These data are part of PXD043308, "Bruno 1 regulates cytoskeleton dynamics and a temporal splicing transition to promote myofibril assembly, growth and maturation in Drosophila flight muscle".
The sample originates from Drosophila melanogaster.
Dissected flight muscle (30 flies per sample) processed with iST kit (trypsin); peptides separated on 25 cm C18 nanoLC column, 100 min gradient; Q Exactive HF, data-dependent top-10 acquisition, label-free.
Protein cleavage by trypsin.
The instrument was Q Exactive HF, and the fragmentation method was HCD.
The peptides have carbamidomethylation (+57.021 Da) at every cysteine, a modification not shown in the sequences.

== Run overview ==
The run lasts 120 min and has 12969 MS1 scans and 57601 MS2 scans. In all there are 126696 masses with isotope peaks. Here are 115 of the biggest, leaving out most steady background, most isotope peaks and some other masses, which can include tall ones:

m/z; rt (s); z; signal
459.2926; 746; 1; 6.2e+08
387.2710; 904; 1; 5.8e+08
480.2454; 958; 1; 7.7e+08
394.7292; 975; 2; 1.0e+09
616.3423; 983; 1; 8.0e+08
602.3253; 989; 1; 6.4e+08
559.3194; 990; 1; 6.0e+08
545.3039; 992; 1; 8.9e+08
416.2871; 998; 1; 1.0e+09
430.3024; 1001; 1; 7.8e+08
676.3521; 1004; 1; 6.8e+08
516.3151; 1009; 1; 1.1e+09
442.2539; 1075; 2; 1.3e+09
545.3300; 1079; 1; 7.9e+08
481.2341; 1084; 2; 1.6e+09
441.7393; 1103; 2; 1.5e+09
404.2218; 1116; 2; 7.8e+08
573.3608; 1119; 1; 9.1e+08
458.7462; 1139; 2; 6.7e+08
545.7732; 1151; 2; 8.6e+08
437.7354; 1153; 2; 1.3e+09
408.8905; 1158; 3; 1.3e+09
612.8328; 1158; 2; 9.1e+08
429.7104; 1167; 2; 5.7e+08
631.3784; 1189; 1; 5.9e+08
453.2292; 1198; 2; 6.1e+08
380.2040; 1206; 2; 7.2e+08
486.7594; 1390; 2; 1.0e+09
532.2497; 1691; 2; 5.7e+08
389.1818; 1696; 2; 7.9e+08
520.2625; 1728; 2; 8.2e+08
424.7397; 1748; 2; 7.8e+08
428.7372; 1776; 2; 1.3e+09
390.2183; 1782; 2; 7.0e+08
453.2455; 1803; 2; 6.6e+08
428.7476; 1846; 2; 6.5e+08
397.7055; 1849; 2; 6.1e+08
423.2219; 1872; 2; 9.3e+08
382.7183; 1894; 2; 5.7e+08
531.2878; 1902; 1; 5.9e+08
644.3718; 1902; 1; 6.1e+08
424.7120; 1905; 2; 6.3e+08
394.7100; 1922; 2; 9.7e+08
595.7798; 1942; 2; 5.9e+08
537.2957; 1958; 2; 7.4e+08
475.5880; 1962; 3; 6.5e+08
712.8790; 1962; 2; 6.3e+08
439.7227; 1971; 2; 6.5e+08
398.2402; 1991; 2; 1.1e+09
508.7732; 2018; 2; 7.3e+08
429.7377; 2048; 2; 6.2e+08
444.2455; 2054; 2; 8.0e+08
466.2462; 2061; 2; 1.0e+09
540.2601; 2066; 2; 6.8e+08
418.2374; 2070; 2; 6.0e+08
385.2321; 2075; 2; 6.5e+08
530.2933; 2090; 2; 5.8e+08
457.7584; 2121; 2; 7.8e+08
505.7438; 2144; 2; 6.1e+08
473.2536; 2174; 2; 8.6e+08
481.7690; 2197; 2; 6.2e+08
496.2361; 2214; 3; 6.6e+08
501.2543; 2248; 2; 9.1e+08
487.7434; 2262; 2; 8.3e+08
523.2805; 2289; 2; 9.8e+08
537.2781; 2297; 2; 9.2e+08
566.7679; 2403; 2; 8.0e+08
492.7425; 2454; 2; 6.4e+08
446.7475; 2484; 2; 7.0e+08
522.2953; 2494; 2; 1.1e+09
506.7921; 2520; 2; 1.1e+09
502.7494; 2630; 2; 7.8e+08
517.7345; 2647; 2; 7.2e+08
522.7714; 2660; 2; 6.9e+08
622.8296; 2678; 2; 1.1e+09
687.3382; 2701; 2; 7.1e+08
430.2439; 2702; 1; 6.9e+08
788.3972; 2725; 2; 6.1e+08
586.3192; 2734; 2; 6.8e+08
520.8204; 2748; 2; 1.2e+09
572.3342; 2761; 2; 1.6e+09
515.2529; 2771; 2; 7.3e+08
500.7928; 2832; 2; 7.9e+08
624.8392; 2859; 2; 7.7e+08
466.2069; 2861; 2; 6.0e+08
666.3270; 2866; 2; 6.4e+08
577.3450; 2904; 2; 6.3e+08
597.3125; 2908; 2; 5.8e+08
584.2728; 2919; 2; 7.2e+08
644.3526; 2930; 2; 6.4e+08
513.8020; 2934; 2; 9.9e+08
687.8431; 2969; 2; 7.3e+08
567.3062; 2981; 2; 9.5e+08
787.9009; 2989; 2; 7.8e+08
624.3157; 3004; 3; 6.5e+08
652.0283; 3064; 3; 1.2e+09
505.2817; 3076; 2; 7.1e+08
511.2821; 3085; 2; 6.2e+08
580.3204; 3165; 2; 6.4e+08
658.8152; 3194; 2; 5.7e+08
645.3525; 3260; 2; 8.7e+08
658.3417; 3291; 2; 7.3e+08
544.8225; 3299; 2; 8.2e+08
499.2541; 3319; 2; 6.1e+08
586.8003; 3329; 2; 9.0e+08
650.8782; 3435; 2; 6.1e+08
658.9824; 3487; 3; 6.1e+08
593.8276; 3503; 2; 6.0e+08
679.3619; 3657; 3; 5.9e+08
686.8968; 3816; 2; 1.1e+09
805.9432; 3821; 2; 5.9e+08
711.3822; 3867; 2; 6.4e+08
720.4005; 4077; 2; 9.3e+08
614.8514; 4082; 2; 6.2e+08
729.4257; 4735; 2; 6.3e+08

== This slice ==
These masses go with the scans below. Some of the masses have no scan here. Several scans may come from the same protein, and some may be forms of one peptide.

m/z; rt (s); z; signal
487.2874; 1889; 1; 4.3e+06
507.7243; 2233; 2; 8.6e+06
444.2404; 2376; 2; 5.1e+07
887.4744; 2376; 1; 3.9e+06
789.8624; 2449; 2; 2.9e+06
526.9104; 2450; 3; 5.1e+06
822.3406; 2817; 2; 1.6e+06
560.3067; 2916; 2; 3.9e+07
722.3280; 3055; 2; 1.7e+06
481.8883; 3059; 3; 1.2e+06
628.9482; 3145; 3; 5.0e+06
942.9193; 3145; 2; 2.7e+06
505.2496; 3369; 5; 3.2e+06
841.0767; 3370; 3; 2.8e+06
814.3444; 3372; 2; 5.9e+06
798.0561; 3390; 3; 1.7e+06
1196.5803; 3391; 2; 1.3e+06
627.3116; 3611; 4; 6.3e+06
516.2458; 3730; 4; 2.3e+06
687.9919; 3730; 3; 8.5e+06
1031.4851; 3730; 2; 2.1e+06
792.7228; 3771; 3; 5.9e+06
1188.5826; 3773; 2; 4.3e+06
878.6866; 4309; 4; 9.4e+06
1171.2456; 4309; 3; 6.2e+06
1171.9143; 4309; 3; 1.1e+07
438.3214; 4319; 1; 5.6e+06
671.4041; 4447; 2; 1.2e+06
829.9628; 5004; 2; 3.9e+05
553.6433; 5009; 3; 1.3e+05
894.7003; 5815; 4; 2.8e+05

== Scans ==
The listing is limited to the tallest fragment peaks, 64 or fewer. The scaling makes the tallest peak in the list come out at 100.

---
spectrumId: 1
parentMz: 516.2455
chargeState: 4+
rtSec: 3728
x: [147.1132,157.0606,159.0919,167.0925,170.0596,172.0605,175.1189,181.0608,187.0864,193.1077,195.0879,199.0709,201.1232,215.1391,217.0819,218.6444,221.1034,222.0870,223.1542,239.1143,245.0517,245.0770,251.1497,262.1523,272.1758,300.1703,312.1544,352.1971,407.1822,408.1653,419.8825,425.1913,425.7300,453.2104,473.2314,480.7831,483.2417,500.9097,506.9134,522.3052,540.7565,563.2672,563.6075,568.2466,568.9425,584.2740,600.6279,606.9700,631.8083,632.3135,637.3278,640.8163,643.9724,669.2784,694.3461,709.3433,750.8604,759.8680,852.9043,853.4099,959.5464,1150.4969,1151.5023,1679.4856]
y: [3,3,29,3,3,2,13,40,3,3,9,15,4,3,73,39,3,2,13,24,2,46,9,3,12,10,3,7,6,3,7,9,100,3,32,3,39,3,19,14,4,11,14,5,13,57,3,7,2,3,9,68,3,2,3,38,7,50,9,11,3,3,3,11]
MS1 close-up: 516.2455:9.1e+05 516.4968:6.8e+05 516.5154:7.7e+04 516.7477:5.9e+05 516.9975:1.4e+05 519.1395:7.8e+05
Assignments: 175.1189 y1 +R; 262.1523 y2 +S; 522.3052 y4 +FI; 637.3278 y5 +D; 425.7300 y7++ +GR; 483.2417 y8++ +D; 540.7565 y9++ +D; 584.2740 y10++ +S; 640.8163 y11++ +I; 709.3433 y12++ +H; 473.2314 y12+++; 759.8680 y13++ +T; 506.9134 y13+++; 852.9043 y14++ +W; 568.9425 y14+++; 245.0770 b2 +DE; 1150.4969 y10-NH3; 631.8083 y11-H2O++; 750.8604 y13-H2O++; 217.0819 a2; 201.1232 int. IS; 221.1034 int. TH-H2O; 223.1542 int. HI-CO; 239.1143 int. TH; 251.1497 int. HI; 272.1758 int. IW-CO; 300.1703 int. IW; 352.1971 int. THI; 407.1822 int. WTH-H2O; 425.1913 int. WTH; 453.2104 int. HISD; 159.0919 Imm-W; 632.3135 y11-H2O++ isotope; 853.4099 y14++ isotope; 1151.5023 y10-NH3 isotope
Possible sequences:
* DEIWTHISDDGRDFISR	high, 99%

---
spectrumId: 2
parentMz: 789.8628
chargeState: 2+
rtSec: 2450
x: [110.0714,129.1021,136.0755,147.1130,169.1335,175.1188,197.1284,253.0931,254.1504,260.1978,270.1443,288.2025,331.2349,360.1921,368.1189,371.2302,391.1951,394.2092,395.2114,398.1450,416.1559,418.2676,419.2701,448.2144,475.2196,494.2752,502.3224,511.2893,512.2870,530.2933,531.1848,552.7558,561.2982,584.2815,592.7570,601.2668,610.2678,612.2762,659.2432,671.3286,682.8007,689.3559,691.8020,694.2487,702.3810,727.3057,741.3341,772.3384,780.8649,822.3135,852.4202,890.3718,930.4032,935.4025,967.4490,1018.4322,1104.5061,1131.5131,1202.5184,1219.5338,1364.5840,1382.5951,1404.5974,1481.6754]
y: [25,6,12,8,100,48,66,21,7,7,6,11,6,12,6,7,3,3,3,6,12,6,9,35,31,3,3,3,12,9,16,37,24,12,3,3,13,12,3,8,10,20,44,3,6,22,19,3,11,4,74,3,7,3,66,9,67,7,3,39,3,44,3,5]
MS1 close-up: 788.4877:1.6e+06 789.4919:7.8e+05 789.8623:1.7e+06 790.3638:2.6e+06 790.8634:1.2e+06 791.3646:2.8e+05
Assignments: 175.1188 y1 +R; 391.1951 y3 +TD; 448.2144 y4 +G; 561.2982 y5 +I; 689.3559 y6 +Q; 852.4202 y7 +Y; 967.4490 y8 +D; 1104.5061 y9 +H; 552.7558 y9++; 1219.5338 y10 +D; 610.2678 y10++; 1382.5951 y11 +Y; 691.8020 y11++; 1481.6754 y12 +V; 741.3341 y12++; 197.1284 b2 +PV; 360.1921 b3 +Y; 475.2196 b4 +D; 612.2762 b5 +H; 727.3057 b6 +D; 890.3718 b7 +Y; 1018.4322 b8 +Q; 1131.5131 b9 +I; 1404.5974 b12 +GTD; 1202.5184 y10-NH3; 601.2668 y10-H2O++; 1364.5840 y11-H2O; 682.8007 y11-H2O++; 169.1335 a2; 584.2815 a5; 780.8649 parent-H2O++; 253.0931 int. DH; 368.1189 int. DHD; 416.1559 int. YDH; 531.1848 int. YDHD; 110.0714 Imm-H; 136.0755 Imm-Y
Possible sequences:
* PVYDHDYQIGTDR	high, 99%

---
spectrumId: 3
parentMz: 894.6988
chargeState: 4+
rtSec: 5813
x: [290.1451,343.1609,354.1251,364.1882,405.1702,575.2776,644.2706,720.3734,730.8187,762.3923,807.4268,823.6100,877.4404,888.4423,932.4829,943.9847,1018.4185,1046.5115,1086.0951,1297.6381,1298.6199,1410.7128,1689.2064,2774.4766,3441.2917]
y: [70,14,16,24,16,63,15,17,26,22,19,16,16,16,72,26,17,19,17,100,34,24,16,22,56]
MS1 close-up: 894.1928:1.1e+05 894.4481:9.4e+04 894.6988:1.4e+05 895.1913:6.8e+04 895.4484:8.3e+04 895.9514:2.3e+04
Assignments: 290.1451 y2 +DR; 405.1702 y3 +D; 575.2776 y5 +GI; 932.4829 y8 +PFL; 1046.5115 y9 +N; 1297.6381 y12 +GGH; 1410.7128 y13 +L; 762.3923 y14++ +L; 943.9847 y17++ +TYV; 730.8187 b13++; 644.2706 b11-NH3++; 364.1882 int. TYV
Possible sequences:
* EGVNFSHDMWTVGLITYVLLGGHNPFLGIDDR with an M+3 precursor	fairly high, 90%

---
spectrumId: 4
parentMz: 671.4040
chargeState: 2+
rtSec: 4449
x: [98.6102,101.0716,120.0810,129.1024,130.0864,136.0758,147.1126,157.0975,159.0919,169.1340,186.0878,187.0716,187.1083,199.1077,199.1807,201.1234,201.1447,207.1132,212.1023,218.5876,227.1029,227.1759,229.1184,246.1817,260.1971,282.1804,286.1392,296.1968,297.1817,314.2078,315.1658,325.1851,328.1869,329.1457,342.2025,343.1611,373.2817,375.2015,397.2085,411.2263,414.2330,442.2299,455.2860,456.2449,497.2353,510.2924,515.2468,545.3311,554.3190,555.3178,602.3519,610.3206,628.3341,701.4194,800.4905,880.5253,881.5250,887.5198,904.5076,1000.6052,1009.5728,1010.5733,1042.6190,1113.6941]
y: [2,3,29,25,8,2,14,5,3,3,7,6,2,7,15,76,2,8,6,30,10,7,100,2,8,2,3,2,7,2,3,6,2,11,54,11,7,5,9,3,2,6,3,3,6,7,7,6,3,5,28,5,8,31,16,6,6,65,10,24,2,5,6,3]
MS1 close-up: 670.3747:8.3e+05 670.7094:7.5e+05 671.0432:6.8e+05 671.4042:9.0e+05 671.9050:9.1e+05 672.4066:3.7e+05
Assignments: 147.1126 y1 +K; 260.1971 y2 +I; 373.2817 y3 +I; 545.3311 y5 +GD; 602.3519 y6 +G; 701.4194 y7 +V; 800.4905 y8 +V; 887.5198 y9 +S; 1000.6052 y10 +I; 1113.6941 y11 +L; 229.1184 b2 +DL; 342.2025 b3 +L; 455.2860 b4 +I; 129.1024 y1-H2O; 130.0864 y1-NH3; 201.1234 a2; 314.2078 a3; 157.0975 int. VG; 187.1083 int. SV; 199.1807 int. LL-CO; 227.1759 int. LL; 286.1392 int. GDI; 329.1457 int. VGGD; 343.1611 int. GGDI
Possible sequences:
* DLLISVVGGDIIK	high, 99%

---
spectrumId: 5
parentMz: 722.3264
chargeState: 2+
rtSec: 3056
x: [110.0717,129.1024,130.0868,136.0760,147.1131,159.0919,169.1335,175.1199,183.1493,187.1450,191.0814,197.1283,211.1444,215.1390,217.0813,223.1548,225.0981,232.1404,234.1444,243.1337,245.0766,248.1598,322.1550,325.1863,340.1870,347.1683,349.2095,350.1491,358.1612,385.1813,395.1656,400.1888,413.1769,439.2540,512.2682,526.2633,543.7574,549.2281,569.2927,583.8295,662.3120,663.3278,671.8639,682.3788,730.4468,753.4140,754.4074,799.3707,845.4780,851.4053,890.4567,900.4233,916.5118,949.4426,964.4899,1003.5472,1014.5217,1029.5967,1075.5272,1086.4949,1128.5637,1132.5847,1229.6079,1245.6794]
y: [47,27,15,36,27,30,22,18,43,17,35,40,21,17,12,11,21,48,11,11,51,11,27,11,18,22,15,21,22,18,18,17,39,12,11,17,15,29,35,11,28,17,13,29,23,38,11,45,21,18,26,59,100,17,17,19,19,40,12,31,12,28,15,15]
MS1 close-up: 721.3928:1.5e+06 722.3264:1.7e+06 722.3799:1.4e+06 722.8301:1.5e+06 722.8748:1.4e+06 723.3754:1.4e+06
Relative to scan 1, the neutral mass is about 618.31 Da lighter. Shared peaks include scan 1's b2 and y1. Shifted by that mass, divided by the ion's charge: that scan's y12++ to 400.1888 (y7++ here), y14++ to 543.7574 (y9++ here).
Assignments: 175.1199 y1 +R; 232.1404 y2 +G; 347.1683 y3 +D; 549.2281 y5 +SD; 662.3120 y6 +I; 799.3707 y7 +H; 400.1888 y7++; 900.4233 y8 +T; 1086.4949 y9 +W; 543.7574 y9++; 245.0766 b2 +DE; 358.1612 b3 +I; 217.0813 a2; 110.0717 Imm-H; 159.0919 Imm-W
Possible sequences:
* DEIWTHISDDGR	high, 99%
Likely co-fragmented peptide: LTTNNFALGYTTK (2+, m/z 722.38): 147.1131 y1; 215.1390 b2; 248.1598 y2; 349.2095 y3; 569.2927 y5; 682.3788 y6; 753.4140 y7; 1014.5217 y9; 1128.5637 y10

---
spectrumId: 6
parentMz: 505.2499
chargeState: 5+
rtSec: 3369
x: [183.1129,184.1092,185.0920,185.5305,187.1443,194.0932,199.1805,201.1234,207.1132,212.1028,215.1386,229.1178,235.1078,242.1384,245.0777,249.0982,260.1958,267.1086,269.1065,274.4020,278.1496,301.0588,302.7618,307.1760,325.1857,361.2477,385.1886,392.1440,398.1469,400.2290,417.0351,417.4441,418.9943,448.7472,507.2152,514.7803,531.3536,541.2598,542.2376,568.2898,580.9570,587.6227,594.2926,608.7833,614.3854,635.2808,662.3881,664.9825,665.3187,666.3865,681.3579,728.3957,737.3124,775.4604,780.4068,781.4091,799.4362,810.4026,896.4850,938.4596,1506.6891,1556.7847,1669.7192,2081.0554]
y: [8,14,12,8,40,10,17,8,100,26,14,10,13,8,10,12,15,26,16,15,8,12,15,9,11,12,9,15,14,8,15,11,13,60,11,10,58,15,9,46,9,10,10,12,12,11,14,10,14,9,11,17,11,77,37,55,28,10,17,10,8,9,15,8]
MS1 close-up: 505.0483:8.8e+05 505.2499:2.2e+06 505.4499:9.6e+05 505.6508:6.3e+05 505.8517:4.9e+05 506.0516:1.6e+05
Assignments: 260.1958 y2 +IK; 361.2477 y3 +T; 531.3536 y5 +GL; 662.3881 y6 +M; 799.4362 y7 +H; 400.2290 y7++; 664.9825 y18+++; 212.1028 b2-H2O; 325.1857 b3-H2O; 568.2898 b5-H2O; 810.4026 b7-H2O; 608.7833 b10-NH3++; 398.1469 int. EHM; 665.3187 y18+++ isotope
Possible sequences:
* QTLWGLEHMHEM(ox)GVGHMGLTIK with an M+1 precursor	low, 55%
* QTLWGLEHM(ox)HEMGVGHMGLTIK with an M+1 precursor	very low, 30%
The doubt is over which residue is modified.

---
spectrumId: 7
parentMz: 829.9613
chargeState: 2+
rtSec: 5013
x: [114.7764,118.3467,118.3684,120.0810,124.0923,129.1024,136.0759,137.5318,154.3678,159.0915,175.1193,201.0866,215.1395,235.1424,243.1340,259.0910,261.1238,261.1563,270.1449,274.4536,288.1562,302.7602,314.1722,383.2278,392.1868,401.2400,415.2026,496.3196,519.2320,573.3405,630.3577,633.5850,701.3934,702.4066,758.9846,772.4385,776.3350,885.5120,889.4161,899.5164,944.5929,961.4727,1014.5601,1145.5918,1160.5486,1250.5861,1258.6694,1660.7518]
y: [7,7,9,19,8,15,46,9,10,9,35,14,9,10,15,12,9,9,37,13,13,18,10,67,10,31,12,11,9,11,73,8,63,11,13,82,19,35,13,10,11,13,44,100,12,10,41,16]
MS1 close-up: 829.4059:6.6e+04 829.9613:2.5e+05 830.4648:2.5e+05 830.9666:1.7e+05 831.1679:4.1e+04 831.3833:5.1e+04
Assignments: 175.1193 y1 +R; 573.3405 y5; 630.3577 y6 +G; 701.3934 y7 +A; 772.4385 y8 +A; 885.5120 y9 +L; 1014.5601 y10 +E; 1145.5918 y11 +M; 1258.6694 y12 +I; 288.1562 b3 +SVT; 401.2400 b4 +L; 270.1449 b3-H2O; 383.2278 b4-H2O; 496.3196 b5-H2O; 215.1395 int. TL; 243.1340 int. EL; 314.1722 int. ELA
Possible sequences:
* SVTLIMELAAGGELVR	high, 99%

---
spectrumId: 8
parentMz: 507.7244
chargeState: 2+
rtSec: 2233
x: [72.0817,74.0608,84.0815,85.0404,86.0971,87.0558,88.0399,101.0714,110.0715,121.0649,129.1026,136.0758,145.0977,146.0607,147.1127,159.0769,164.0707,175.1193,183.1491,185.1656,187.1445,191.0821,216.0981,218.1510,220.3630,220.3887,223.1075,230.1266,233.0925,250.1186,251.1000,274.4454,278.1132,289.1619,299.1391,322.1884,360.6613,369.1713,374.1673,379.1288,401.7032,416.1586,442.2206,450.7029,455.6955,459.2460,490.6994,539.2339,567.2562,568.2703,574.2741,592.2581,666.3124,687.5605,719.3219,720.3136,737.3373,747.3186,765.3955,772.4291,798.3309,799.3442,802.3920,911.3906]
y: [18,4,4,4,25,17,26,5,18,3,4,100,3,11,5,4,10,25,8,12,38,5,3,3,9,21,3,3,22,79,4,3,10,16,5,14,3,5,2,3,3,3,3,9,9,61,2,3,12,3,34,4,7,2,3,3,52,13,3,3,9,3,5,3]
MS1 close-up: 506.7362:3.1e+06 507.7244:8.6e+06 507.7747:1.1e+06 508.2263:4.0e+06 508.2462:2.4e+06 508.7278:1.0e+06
Assignments: 175.1193 y1 +R; 322.1884 y2 +F; 459.2460 y3 +H; 574.2741 y4 +D; 737.3373 y5 +Y; 369.1713 y5++; 450.7029 y6++ +Y; 278.1132 b2 +NY; 442.2206 y3-NH3; 719.3219 y5-H2O; 720.3136 y5-NH3; 360.6613 y5-NH3++; 87.0558 a1; 250.1186 a2; 416.1586 int. YDH; 88.0399 Imm-D; 110.0715 Imm-H; 136.0758 Imm-Y
Possible sequences:
* NYYDHFR	high, 99%

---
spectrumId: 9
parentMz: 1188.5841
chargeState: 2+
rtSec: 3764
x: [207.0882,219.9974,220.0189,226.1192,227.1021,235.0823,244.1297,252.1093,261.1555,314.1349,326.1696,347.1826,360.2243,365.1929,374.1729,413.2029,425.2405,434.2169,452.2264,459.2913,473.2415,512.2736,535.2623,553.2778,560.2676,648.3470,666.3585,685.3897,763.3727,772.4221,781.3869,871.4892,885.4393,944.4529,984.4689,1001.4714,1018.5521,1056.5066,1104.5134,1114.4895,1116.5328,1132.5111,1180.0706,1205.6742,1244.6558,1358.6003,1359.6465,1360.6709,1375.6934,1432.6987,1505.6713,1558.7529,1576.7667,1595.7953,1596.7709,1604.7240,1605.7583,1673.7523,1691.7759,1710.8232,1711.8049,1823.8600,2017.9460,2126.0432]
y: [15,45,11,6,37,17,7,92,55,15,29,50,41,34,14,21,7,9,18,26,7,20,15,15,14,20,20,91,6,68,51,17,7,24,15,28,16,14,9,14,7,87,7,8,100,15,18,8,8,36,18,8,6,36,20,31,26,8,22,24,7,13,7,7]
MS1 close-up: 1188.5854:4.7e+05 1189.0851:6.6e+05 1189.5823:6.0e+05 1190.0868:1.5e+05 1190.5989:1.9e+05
Assignments: 261.1555 y2 +NK; 360.2243 y3 +V; 459.2913 y4 +V; 685.3897 y6 +PE; 772.4221 y7 +S; 871.4892 y8 +V; 1018.5521 y9 +F; 1244.6558 y11 +PE; 1375.6934 y12 +M; 1432.6987 y13 +G; 1595.7953 y14 +Y; 1710.8232 y15 +D; 252.1093 b2 +HN; 365.1929 b3 +L; 452.2264 b4 +S; 553.2778 b5 +T; 666.3585 b6 +L; 781.3869 b7 +D; 944.4529 b8 +Y; 1001.4714 b9 +G; 1132.5111 b10 +M; 1358.6003 b12 +PE; 1505.6713 b13 +F; 1604.7240 b14 +V; 1691.7759 b15 +S; 244.1297 y2-NH3; 235.0823 b2-NH3; 347.1826 b3-H2O; 434.2169 b4-H2O; 535.2623 b5-H2O; 648.3470 b6-H2O; 763.3727 b7-H2O; 1114.4895 b10-H2O; 1673.7523 b15-H2O; 1104.5134 a10; 1180.0706 parent-NH3++; 227.1021 int. PE; 314.1349 int. SPE; 326.1696 int. PEV; 374.1729 int. PEF; 413.2029 int. VSPE; 425.2405 int. PEVV; 473.2415 int. PEFV
Possible sequences:
* HNLSTLDYGMPEFVSPEVVNK	high, 99%

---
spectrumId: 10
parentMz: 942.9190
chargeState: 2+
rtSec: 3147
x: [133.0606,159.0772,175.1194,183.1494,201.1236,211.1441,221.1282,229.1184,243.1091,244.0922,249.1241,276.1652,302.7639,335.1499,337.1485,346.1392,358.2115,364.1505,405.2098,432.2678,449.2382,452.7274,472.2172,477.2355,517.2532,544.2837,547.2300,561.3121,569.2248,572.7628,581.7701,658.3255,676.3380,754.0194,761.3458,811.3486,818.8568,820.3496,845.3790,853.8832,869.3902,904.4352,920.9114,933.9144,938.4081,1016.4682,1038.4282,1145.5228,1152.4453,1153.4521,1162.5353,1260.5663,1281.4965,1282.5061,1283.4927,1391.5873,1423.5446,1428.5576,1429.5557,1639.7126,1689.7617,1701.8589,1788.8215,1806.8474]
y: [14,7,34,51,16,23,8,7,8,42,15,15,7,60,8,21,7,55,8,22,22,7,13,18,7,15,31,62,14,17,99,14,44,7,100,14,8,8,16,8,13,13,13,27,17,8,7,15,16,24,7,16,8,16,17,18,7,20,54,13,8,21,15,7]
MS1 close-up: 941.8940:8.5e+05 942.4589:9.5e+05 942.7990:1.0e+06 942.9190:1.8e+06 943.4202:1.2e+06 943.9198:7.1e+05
Assignments: 175.1194 y1 +R; 276.1652 y2 +T; 432.2678 y3 +R; 561.3121 y4 +E; 676.3380 y5 +D; 452.7274 y7++ +ID; 517.2532 y8++ +E; 1162.5353 y9 +E; 581.7701 y9++; 761.3458 y12++ +IMD; 818.8568 y13++ +D; 869.3902 y14++ +T; 249.1241 b2 +FT; 364.1505 b3 +D; 477.2355 b4 +I; 544.2837 y4-NH3; 658.3255 y5-H2O; 1016.4682 y8-NH3; 572.7628 y9-H2O++; 1391.5873 y11-NH3; 346.1392 b3-H2O; 221.1282 a2; 449.2382 a4; 933.9144 parent-H2O++; 201.1236 int. DI-CO; 229.1184 int. DI
Possible sequences:
* FTDIMDEEIDDERTR	high, 99%

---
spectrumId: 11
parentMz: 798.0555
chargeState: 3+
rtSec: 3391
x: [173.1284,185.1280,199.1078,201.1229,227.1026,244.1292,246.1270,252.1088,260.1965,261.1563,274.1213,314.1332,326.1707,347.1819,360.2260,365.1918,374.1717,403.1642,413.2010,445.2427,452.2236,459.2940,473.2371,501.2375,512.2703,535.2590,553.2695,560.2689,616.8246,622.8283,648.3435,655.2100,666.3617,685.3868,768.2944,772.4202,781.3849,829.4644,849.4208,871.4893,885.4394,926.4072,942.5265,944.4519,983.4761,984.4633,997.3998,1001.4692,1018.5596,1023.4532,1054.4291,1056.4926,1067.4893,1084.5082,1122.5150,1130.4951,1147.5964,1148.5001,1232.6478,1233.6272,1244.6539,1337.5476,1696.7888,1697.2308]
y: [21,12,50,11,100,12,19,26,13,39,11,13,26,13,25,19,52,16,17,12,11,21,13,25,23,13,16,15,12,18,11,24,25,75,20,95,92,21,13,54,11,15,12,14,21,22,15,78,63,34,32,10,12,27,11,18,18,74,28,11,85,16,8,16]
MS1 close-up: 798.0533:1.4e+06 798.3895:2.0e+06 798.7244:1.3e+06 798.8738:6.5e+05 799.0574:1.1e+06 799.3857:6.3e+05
Relative to scan 9, this peptide measures about 15.99 Da heavier. The peaks in common include that scan's y2, y3, y4, y6, y7, y8, y9 and y11. Moved by the same mass: scan 9's b10 to 1148.5001.
Assignments: 261.1563 y2 +NK; 360.2260 y3 +V; 459.2940 y4 +V; 685.3868 y6 +PE; 772.4202 y7 +S; 871.4893 y8 +V; 1018.5596 y9 +F; 1147.5964 y10 +E; 1244.6539 y11 +P; 622.8283 y11++; 252.1088 b2 +HN; 365.1918 b3 +L; 452.2236 b4 +S; 553.2695 b5 +T; 666.3617 b6 +L; 781.3849 b7 +D; 944.4519 b8 +Y; 1001.4692 b9 +G; 501.2375 b9++; 1148.5001 b10 +M(ox); 244.1292 y2-NH3; 347.1819 b3-H2O; 535.2590 b5-H2O; 648.3435 b6-H2O; 1084.5082 b10-CH4SO; 1130.4951 b10-H2O; 173.1284 int. LS-CO; 199.1078 int. PE-CO; 201.1229 int. LS; 227.1026 int. PE; 314.1332 int. SPE; 326.1707 int. PEV; 374.1717 int. PEF; 413.2010 int. VSPE; 473.2371 int. PEFV; 560.2689 int. PEFVS
Possible sequences:
* HNLSTLDYGM(ox)PEFVSPEVVNK	high, 99%

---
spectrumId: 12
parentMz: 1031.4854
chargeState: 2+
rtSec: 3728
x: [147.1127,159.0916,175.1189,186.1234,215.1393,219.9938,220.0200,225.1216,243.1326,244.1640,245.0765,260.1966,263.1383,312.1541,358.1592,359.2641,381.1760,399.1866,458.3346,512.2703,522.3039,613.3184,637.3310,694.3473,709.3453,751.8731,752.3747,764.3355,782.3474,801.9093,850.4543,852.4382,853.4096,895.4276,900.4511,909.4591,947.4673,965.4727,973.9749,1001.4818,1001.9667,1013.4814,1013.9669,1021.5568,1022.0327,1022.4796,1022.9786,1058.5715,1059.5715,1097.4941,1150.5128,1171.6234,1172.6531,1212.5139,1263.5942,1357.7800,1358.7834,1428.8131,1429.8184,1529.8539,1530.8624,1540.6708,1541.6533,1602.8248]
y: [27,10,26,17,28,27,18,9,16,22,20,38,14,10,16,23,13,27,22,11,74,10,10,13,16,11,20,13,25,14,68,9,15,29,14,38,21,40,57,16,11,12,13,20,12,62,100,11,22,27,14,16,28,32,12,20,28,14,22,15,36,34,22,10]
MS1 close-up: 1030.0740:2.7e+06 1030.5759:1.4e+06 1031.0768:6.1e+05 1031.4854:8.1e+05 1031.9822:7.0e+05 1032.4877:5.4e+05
The same neutral mass as scan 1, at another charge and at about the same time. Shared peaks include that scan's b2, y1, y4, y5 and y12++.
Assignments: 175.1189 y1 +R; 522.3039 y4 +FIS; 637.3310 y5 +D; 850.4543 y7 +GR; 965.4727 y8 +D; 709.3453 y12++; 909.4591 y15++ +IWT; 973.9749 y16++ +E; 245.0765 b2 +DE; 358.1592 b3 +I; 782.3474 b6 +WTH; 895.4276 b7 +I; 1097.4941 b9 +SD; 1212.5139 b10 +D; 1540.6708 b13 +GRD; 947.4673 y8-H2O; 1150.5128 y10-NH3; 1263.5942 y11-NH3; 900.4511 y15-H2O++; 764.3355 b6-H2O; 1022.4796 parent-H2O++; 1022.9786 parent-NH3++; 215.1393 int. EI-CO; 225.1216 int. EI-H2O; 243.1326 int. EI; 159.0916 Imm-W
Possible sequences:
* DEIWTHISDDGRDFISR	high, 99%

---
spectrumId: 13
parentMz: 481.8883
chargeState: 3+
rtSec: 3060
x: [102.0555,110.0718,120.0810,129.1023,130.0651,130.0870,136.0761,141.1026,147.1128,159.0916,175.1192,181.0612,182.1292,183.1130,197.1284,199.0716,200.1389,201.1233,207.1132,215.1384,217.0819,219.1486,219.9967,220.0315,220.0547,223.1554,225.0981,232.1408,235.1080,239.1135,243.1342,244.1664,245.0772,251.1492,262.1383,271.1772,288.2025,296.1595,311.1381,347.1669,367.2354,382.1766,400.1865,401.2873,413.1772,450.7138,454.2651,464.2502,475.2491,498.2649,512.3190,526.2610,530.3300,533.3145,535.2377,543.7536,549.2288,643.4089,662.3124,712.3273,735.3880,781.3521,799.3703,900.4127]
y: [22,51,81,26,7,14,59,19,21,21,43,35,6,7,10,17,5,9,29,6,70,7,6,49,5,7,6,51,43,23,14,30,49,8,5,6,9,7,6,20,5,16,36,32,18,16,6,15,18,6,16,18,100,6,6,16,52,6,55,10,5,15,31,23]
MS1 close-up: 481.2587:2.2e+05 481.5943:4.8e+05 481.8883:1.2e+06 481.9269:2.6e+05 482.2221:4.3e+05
Same neutral mass as scan 5, at another charge and at about the same time. Shared peaks include scan 5's y2, y3, y5, y6, y7, y7++, y8 and y9++.
Assignments: 175.1192 y1 +R; 232.1408 y2 +G; 347.1669 y3 +D; 549.2288 y5 +SD; 662.3124 y6 +I; 799.3703 y7 +H; 400.1865 y7++; 900.4127 y8 +T; 450.7138 y8++; 543.7536 y9++ +W; 245.0772 b2 +DE; 781.3521 y7-H2O; 535.2377 y9-NH3++; 217.0819 a2; 102.0555 Imm-E; 110.0718 Imm-H; 159.0916 Imm-W
Possible sequences:
* DEIWTHISDDGR	high, 99%
Likely co-fragmented peptide: STSHIADSIELLR (3+, m/z 481.26): 288.2025 y2; 401.2873 y3; 413.1772 b4; 526.2610 b5; 530.3300 y4; 712.3273 b7

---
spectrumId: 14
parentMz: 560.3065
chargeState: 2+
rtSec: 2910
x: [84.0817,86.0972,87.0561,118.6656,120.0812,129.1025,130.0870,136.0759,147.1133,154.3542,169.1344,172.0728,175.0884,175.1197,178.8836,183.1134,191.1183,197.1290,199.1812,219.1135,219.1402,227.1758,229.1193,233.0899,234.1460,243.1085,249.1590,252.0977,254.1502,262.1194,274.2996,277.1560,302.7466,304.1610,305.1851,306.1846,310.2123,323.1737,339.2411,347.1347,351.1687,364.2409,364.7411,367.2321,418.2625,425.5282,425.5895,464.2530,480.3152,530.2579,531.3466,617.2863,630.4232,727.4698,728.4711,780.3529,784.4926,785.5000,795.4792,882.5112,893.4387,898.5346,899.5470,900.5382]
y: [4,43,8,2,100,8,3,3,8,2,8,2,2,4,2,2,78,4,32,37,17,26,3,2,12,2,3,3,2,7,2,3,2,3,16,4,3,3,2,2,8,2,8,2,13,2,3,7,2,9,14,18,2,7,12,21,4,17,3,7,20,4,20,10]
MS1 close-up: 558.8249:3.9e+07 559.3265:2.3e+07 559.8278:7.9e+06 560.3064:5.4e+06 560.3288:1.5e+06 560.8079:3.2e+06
Assignments: 175.1197 y1 +R; 304.1610 y2 +E; 530.2579 y4 +PE; 617.2863 y5 +S; 780.3529 y6 +Y; 893.4387 y7 +L; 227.1758 b2 +LL; 199.1812 a2; 86.0972 Imm-L/I; 136.0759 Imm-Y
Possible sequences:
* LLLYSPEER	high, 99%
Likely co-fragmented peptide: AFNGPVLIASK (2+, m/z 558.82): 147.1133 y1; 219.1135 b2; 234.1460 y2; 305.1851 y3; 630.4232 y6; 727.4698 y7; 784.4926 y8; 898.5346 y9

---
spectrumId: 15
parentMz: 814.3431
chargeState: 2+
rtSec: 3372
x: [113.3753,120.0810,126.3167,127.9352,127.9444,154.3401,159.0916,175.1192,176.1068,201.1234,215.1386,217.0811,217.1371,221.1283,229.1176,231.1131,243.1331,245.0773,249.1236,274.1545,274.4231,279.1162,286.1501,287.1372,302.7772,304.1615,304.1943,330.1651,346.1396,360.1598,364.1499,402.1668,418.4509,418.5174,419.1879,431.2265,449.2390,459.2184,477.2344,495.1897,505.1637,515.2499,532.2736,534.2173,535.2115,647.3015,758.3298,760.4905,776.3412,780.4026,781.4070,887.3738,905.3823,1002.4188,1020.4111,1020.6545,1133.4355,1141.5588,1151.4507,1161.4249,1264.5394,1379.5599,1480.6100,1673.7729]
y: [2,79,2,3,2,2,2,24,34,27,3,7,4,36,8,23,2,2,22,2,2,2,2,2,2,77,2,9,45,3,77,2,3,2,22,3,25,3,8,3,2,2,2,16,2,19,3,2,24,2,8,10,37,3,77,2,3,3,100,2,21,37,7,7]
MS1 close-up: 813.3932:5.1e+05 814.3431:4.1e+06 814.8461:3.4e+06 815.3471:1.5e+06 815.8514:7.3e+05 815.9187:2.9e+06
Compared with scan 10, this peptide measures about 257.15 Da lighter. Recurring here: that scan's b2, b3, b4 and y1. Moved by the same mass: that scan's y4 to 304.1615 (y2 here), y5 to 419.1879 (y3 here), y9 to 905.3823 (y7 here).
Assignments: 175.1192 y1 +R; 304.1615 y2 +E; 419.1879 y3 +D; 534.2173 y4 +D; 647.3015 y5 +I; 776.3412 y6 +E; 905.3823 y7 +E; 1020.4111 y8 +D; 1151.4507 y9 +M; 1264.5394 y10 +I; 1379.5599 y11 +D; 1480.6100 y12 +T; 249.1236 b2 +FT; 364.1499 b3 +D; 477.2344 b4 +I; 286.1501 y2-H2O; 287.1372 y2-NH3; 758.3298 y6-H2O; 887.3738 y7-H2O; 1133.4355 y9-H2O; 231.1131 b2-H2O; 346.1396 b3-H2O; 459.2184 b4-H2O; 221.1283 a2; 449.2390 a4; 201.1234 int. DI-CO; 215.1386 int. EI-CO; 217.0811 int. TD; 229.1176 int. DI; 243.1331 int. EI; 245.0773 int. DE; 330.1651 int. TDI; 360.1598 int. DIM; 120.0810 Imm-F
Possible sequences:
* FTDIMDEEIDDER	high, 99%

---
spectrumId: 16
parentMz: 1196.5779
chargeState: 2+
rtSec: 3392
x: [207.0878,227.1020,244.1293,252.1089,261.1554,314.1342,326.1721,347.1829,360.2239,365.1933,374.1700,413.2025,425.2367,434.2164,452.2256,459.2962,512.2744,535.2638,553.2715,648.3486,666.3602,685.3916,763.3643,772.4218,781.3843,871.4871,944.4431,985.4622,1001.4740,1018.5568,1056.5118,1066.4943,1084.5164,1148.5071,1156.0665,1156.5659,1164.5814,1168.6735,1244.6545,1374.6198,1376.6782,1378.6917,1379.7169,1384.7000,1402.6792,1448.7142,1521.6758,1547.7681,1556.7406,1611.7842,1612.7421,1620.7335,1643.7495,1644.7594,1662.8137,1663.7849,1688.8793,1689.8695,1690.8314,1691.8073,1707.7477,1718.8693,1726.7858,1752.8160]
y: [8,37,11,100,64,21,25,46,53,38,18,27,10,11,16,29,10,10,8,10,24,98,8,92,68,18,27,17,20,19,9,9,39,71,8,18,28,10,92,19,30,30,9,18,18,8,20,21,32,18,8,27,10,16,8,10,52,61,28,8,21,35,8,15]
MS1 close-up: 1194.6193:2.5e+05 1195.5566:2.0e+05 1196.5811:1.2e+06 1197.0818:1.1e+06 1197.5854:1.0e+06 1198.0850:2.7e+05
Same neutral mass as scan 11, in a different charge state and at about the same time. Recurring here: that scan's y2, y3, y4, y6, y7, y8, y9 and y11.
Assignments: 261.1554 y2 +NK; 360.2239 y3 +V; 459.2962 y4 +V; 685.3916 y6 +PE; 772.4218 y7 +S; 871.4871 y8 +V; 1018.5568 y9 +F; 1244.6545 y11 +PE; 1448.7142 y13 +GM(ox); 1611.7842 y14 +Y; 1726.7858 y15 +D; 252.1089 b2 +HN; 365.1933 b3 +L; 452.2256 b4 +S; 553.2715 b5 +T; 666.3602 b6 +L; 781.3843 b7 +D; 944.4431 b8 +Y; 1001.4740 b9 +G; 1148.5071 b10 +M(ox); 1374.6198 b12 +PE; 1521.6758 b13 +F; 1620.7335 b14 +V; 1707.7477 b15 +S; 1066.4943 b19++; 244.1293 y2-NH3; 1547.7681 y14-CH4SO; 347.1829 b3-H2O; 434.2164 b4-H2O; 535.2638 b5-H2O; 648.3486 b6-H2O; 763.3643 b7-H2O; 1556.7406 b14-CH4SO; 1164.5814 parent-CH4SO++; 227.1020 int. PE; 314.1342 int. SPE; 326.1721 int. PEV; 374.1700 int. PEF; 413.2025 int. VSPE; 425.2367 int. PEVV
Possible sequences:
* HNLSTLDYGM(ox)PEFVSPEVVNK	high, 99%

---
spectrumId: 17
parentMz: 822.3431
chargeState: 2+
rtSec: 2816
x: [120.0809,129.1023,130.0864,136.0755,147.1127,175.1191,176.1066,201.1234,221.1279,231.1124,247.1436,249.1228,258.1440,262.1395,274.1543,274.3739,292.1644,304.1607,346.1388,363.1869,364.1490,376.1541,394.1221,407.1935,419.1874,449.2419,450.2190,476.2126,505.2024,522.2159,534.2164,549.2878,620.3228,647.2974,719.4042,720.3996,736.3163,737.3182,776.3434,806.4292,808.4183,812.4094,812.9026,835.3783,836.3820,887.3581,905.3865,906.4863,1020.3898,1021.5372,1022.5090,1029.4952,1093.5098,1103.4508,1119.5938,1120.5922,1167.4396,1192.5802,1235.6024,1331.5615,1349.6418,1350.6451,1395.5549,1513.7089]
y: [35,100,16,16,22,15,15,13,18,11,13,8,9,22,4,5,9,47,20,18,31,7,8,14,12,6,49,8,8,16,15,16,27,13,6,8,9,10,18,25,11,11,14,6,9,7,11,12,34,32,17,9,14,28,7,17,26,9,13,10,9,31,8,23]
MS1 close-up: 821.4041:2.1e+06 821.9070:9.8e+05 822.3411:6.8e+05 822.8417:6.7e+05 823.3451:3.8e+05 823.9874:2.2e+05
Against scan 15, the neutral mass is about 16.00 Da heavier. The peaks in common include scan 15's b3, y1, y2, y3, y4, y5, y6 and y7. Shifted by that mass: scan 15's y9 to 1167.4396, y11 to 1395.5549.
Assignments: 175.1191 y1 +R; 304.1607 y2 +E; 419.1874 y3 +D; 534.2164 y4 +D; 647.2974 y5 +I; 776.3434 y6 +E; 905.3865 y7 +E; 1167.4396 y9 +M(ox)D; 1395.5549 y11 +DI; 249.1228 b2 +FT; 364.1490 b3 +D; 1103.4508 y9-CH4SO; 1331.5615 y11-CH4SO; 231.1124 b2-H2O; 346.1388 b3-H2O; 221.1279 a2; 376.1541 int. DIM(ox); 120.0809 Imm-F
Possible sequences:
* FTDIM(ox)DEEIDDER	high, 99%
Likely co-fragmented peptide: KYDDVDVSVAVSTDK (2+, m/z 820.90): 147.1127 y1; 262.1395 y2; 292.1644 b2; 363.1869 y3; 407.1935 b3; 450.2190 y4; 522.2159 b4; 549.2878 y5; 620.3228 y6; 736.3163 b6; 806.4292 y8; 835.3783 b7; 1119.5938 y11; 1349.6418 y13

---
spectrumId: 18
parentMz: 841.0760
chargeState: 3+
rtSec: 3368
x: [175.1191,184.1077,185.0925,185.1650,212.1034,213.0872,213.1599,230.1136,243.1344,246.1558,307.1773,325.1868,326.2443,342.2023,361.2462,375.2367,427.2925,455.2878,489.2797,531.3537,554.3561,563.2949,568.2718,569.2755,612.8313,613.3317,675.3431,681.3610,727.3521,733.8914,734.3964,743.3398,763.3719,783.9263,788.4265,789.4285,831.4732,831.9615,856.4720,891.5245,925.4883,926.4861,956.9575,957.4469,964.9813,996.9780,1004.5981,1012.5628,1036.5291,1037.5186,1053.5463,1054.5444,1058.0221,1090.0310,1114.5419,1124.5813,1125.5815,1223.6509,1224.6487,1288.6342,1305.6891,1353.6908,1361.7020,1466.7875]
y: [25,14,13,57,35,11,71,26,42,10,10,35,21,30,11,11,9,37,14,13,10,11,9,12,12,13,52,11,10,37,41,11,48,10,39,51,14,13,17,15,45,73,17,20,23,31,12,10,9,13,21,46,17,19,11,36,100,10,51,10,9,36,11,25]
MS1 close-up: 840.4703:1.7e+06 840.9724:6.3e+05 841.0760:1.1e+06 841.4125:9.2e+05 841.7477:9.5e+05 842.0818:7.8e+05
Assignments: 361.2462 y3 +TIK; 531.3537 y5 +GL; 856.4720 y8 +GHM; 1012.5628 y10 +GV; 1288.6342 y12 +EM(ox); 996.9780 y18++; 1090.0310 y19++ +W; 230.1136 b2 +QT; 1224.6487 y12-CH4SO; 1361.7020 y13-CH4SO; 964.9813 y18-CH4SO++; 1058.0221 y19-CH4SO++; 212.1034 b2-H2O; 213.0872 b2-NH3; 325.1868 b3-H2O; 569.2755 b5-NH3
Possible sequences:
* QTLWGLEHMHEM(ox)GVGHMGLTIK	medium, 70%
* QTLWGLEHM(ox)HEMGVGHMGLTIK	very low, 15%
The doubt is over which residue is modified.

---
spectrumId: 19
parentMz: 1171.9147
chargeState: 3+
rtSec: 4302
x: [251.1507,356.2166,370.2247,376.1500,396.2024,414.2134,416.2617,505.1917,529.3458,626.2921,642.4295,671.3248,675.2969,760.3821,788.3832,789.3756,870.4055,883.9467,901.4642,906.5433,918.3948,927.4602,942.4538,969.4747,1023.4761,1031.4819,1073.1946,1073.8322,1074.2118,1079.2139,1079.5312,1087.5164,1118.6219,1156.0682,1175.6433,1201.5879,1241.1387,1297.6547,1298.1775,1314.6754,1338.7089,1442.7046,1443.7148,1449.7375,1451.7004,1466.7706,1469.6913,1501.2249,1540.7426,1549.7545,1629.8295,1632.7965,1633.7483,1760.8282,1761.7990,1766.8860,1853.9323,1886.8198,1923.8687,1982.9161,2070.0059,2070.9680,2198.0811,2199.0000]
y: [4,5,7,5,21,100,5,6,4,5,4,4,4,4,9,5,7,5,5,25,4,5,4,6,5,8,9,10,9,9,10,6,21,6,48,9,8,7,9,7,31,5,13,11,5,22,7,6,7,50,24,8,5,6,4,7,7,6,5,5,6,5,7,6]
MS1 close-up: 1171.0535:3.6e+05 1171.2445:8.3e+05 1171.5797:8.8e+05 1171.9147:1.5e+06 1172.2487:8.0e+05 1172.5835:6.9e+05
Assignments: 416.2617 y3 +QLR; 529.3458 y4 +L; 642.4295 y5 +L; 906.5433 y7 +TY; 1118.6219 y9 +PD; 1175.6433 y10 +G; 1338.7089 y11 +Y; 1466.7706 y12 +Q; 1629.8295 y13 +Y; 1766.8860 y14 +H; 883.9467 y14++; 1853.9323 y15 +S; 927.4602 y15++; 2070.0059 y17 +SE; 2198.0811 y18 +Q; 1156.0682 y19++ +I; 1241.1387 y21++ +GL; 1297.6547 y22++ +L; 1443.7148 y24++ +YE; 1501.2249 y25++ +D; 1549.7545 y26++ +P; 414.2134 b3 +YLH; 626.2921 b5 +PD; 918.3948 b7 +YE; 1031.4819 b8 +L; 1201.5879 b10 +GL; 1314.6754 b11 +I; 1023.4761 b17++; 1087.5164 b18++ +Q; 1449.7375 y12-NH3; 1540.7426 y26-H2O++; 396.2024 b3-H2O; 251.1507 int. LH; 376.1500 int. PDY; 505.1917 int. PDYE; 675.2969 int. PDYELG
Possible sequences:
* YLHPDYELGLIQSESHYQYGPDTYLLQLR with an M+2 precursor	high, 99%

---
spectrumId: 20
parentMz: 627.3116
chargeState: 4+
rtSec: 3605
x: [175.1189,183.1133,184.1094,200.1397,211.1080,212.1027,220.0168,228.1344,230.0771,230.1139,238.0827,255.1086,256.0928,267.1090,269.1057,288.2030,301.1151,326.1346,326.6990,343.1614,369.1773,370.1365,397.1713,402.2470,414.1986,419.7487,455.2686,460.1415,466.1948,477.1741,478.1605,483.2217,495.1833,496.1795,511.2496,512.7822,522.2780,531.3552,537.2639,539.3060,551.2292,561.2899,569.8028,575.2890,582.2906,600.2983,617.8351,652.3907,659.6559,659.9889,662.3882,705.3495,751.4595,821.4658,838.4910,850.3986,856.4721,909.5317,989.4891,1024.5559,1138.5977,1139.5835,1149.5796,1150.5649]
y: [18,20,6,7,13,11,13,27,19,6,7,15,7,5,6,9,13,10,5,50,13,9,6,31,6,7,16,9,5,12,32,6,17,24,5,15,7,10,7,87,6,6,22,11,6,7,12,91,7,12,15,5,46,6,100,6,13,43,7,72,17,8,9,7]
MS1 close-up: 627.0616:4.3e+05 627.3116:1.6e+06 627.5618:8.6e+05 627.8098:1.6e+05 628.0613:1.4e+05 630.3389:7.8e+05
Assignments: 531.3552 y5; 662.3882 y6 +M; 856.4721 y8 +GH; 705.3495 y13++; 659.6559 y18+++; 230.1139 b2 +QT; 212.1027 b2-H2O; 659.9889 y18+++ isotope
Possible sequences:
* QTLWGLEHMHEMGVGHMGLTIK with an M+1 precursor	fairly high, 85%

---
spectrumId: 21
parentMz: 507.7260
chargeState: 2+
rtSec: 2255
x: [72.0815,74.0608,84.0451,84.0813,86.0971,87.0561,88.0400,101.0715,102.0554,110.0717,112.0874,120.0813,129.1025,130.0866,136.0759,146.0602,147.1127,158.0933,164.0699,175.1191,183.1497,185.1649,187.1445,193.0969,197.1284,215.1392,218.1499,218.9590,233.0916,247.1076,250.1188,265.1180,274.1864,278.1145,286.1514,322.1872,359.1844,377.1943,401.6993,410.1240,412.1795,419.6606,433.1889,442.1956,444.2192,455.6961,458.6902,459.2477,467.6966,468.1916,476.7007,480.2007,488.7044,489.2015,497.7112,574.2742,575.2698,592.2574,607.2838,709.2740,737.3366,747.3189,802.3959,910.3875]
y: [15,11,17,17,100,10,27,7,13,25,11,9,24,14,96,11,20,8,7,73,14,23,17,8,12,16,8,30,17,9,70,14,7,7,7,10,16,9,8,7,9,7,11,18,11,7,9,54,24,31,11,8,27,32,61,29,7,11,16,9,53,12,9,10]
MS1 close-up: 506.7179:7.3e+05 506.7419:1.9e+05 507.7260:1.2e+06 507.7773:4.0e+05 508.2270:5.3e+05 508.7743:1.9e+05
The same precursor as scan 8 and at about the same time. Shared peaks include scan 8's b2, y1, y2, y3, y4 and y5.
Assignments: 175.1191 y1 +R; 322.1872 y2 +F; 459.2477 y3 +H; 574.2742 y4 +D; 737.3366 y5 +Y; 278.1145 b2 +NY; 158.0933 y1-NH3; 442.1956 y6-NH3++; 87.0561 a1; 250.1188 a2; 88.0400 Imm-D; 110.0717 Imm-H; 112.0874 Imm-R-NH3; 120.0813 Imm-F; 136.0759 Imm-Y
Possible sequences:
* NYYDHFR	high, 98%

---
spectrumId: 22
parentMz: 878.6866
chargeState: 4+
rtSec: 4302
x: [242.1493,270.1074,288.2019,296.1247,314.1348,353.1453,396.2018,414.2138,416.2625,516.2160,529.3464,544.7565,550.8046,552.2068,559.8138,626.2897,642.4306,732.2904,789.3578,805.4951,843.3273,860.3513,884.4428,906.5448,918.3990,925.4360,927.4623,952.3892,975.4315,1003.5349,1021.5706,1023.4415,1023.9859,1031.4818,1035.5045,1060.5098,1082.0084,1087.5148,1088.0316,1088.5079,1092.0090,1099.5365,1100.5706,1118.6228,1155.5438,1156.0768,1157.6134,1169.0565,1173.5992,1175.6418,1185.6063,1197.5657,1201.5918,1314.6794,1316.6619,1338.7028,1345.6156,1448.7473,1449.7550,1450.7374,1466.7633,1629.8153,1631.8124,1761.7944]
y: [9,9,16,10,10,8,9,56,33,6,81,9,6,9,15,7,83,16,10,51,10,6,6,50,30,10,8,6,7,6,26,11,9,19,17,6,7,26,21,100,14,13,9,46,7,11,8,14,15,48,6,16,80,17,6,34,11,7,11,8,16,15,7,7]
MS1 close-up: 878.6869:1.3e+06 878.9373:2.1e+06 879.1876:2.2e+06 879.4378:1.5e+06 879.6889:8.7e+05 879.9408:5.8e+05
Assignments: 288.2019 y2 +LR; 416.2625 y3 +Q; 529.3464 y4 +L; 642.4306 y5 +L; 805.4951 y6 +Y; 906.5448 y7 +T; 1021.5706 y8 +D; 1118.6228 y9 +P; 559.8138 y9++; 1175.6418 y10 +G; 1338.7028 y11 +Y; 1466.7633 y12 +Q; 1629.8153 y13 +Y; 927.4623 y15++ +SH; 1035.5045 y17++ +SE; 1099.5365 y18++ +Q; 1156.0768 y19++ +I; 414.2138 b3 +YLH; 626.2897 b5 +PD; 789.3578 b6 +Y; 918.3990 b7 +E; 1031.4818 b8 +L; 1088.5079 b9 +G; 544.7565 b9++; 1201.5918 b10 +L; 1314.6794 b11 +I; 1087.5148 b18++; 1169.0565 b19++ +Y; 1197.5657 b20++ +G; 550.8046 y9-H2O++; 1448.7473 y12-H2O; 1449.7550 y12-NH3; 396.2018 b3-H2O; 1345.6156 b23-NH3++; 1060.5098 a9; 1173.5992 a10; 242.1493 int. IQ; 270.1074 int. GPD; 296.1247 int. PDT-H2O; 314.1348 int. PDT
Possible sequences:
* YLHPDYELGLIQSESHYQYGPDTYLLQLR	high, 99%

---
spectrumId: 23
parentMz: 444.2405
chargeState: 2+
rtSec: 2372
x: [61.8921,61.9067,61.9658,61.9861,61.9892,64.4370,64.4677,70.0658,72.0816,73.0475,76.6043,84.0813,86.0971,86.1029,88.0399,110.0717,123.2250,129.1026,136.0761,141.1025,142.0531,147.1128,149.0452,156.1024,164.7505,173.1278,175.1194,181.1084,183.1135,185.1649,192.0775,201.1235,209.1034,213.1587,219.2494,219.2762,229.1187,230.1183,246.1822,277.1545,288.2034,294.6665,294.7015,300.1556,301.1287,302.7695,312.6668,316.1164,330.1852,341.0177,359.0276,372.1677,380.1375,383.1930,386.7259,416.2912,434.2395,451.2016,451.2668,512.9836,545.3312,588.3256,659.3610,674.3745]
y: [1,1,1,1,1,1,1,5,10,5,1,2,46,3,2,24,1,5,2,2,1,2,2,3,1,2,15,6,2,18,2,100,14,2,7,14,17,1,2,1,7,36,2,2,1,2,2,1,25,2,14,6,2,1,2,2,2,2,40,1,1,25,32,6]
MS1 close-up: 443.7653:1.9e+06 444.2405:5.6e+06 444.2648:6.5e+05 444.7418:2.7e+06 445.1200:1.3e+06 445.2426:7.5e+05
Assignments: 175.1194 y1 +R; 288.2034 y2 +I; 451.2668 y3 +Y; 588.3256 y4 +H; 294.6665 y4++; 659.3610 y5 +A; 330.1852 y5++; 386.7259 y6++ +I; 229.1187 b2 +DI; 300.1556 b3 +A; 434.2395 y3-NH3; 88.0399 a1; 201.1235 a2; 181.1084 int. AH-CO; 209.1034 int. AH; 277.1545 int. YI; 301.1287 int. HY; 372.1677 int. AHY; 86.0971 Imm-L/I; 110.0717 Imm-H; 136.0761 Imm-Y
Possible sequences:
* DIAHYIR	high, 99%

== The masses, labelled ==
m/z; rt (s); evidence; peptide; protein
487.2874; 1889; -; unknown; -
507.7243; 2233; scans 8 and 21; NYYDHFR; Obsc
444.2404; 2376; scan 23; DIAHYIR; Obsc
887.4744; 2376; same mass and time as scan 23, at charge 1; DIAHYIR; Obsc
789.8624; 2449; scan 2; PVYDHDYQIGTDR; Obsc
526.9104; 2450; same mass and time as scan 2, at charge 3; PVYDHDYQIGTDR; Obsc
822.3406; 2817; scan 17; FTDIM(ox)DEEIDDER; Obsc
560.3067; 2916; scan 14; LLLYSPEER; Obsc
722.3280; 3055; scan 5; DEIWTHISDDGR; Obsc
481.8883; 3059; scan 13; DEIWTHISDDGR; Obsc
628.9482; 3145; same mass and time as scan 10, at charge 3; FTDIMDEEIDDERTR; Obsc
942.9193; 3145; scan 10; FTDIMDEEIDDERTR; Obsc
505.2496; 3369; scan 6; QTLWGLEHMHEM(ox)GVGHMGLTIK with an M+1 precursor (site uncertain); Obsc
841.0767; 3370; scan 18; QTLWGLEHMHEM(ox)GVGHMGLTIK (site uncertain); Obsc
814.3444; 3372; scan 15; FTDIMDEEIDDER; Obsc
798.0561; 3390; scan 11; HNLSTLDYGM(ox)PEFVSPEVVNK; Obsc
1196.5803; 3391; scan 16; HNLSTLDYGM(ox)PEFVSPEVVNK; Obsc
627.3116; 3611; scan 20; QTLWGLEHMHEMGVGHMGLTIK with an M+1 precursor; Obsc
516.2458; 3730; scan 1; DEIWTHISDDGRDFISR; Obsc
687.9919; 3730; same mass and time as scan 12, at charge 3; DEIWTHISDDGRDFISR; Obsc
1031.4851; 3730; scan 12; DEIWTHISDDGRDFISR; Obsc
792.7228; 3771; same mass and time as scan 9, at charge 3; HNLSTLDYGMPEFVSPEVVNK; Obsc
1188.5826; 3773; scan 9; HNLSTLDYGMPEFVSPEVVNK; Obsc
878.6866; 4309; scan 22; YLHPDYELGLIQSESHYQYGPDTYLLQLR; Obsc
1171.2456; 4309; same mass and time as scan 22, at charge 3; YLHPDYELGLIQSESHYQYGPDTYLLQLR; Obsc
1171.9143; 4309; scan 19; YLHPDYELGLIQSESHYQYGPDTYLLQLR with an M+2 precursor; Obsc
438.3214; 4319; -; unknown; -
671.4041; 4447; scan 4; DLLISVVGGDIIK; Obsc
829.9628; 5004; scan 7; SVTLIMELAAGGELVR; Obsc
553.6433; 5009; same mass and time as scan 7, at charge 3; SVTLIMELAAGGELVR; Obsc
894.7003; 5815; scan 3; EGVNFSHDMWTVGLITYVLLGGHNPFLGIDDR with an M+3 precursor; Obsc

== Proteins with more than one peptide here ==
- Scans 1, 2, 3, 4, 5, 6, 7, 8, 9, 10, 11, 12, 13, 14, 15, 16, 17, 18, 19, 20, 21, 22 and 23: 14 peptides of Protein Obscurin (Obsc, A8DYP0). These scans cover residues 3254-3269, 3282-3323, 3336-3388, 3403-3428, 3446-3458, 3461-3467, 3527-3555 and 3596-3610 of its 4218 residues.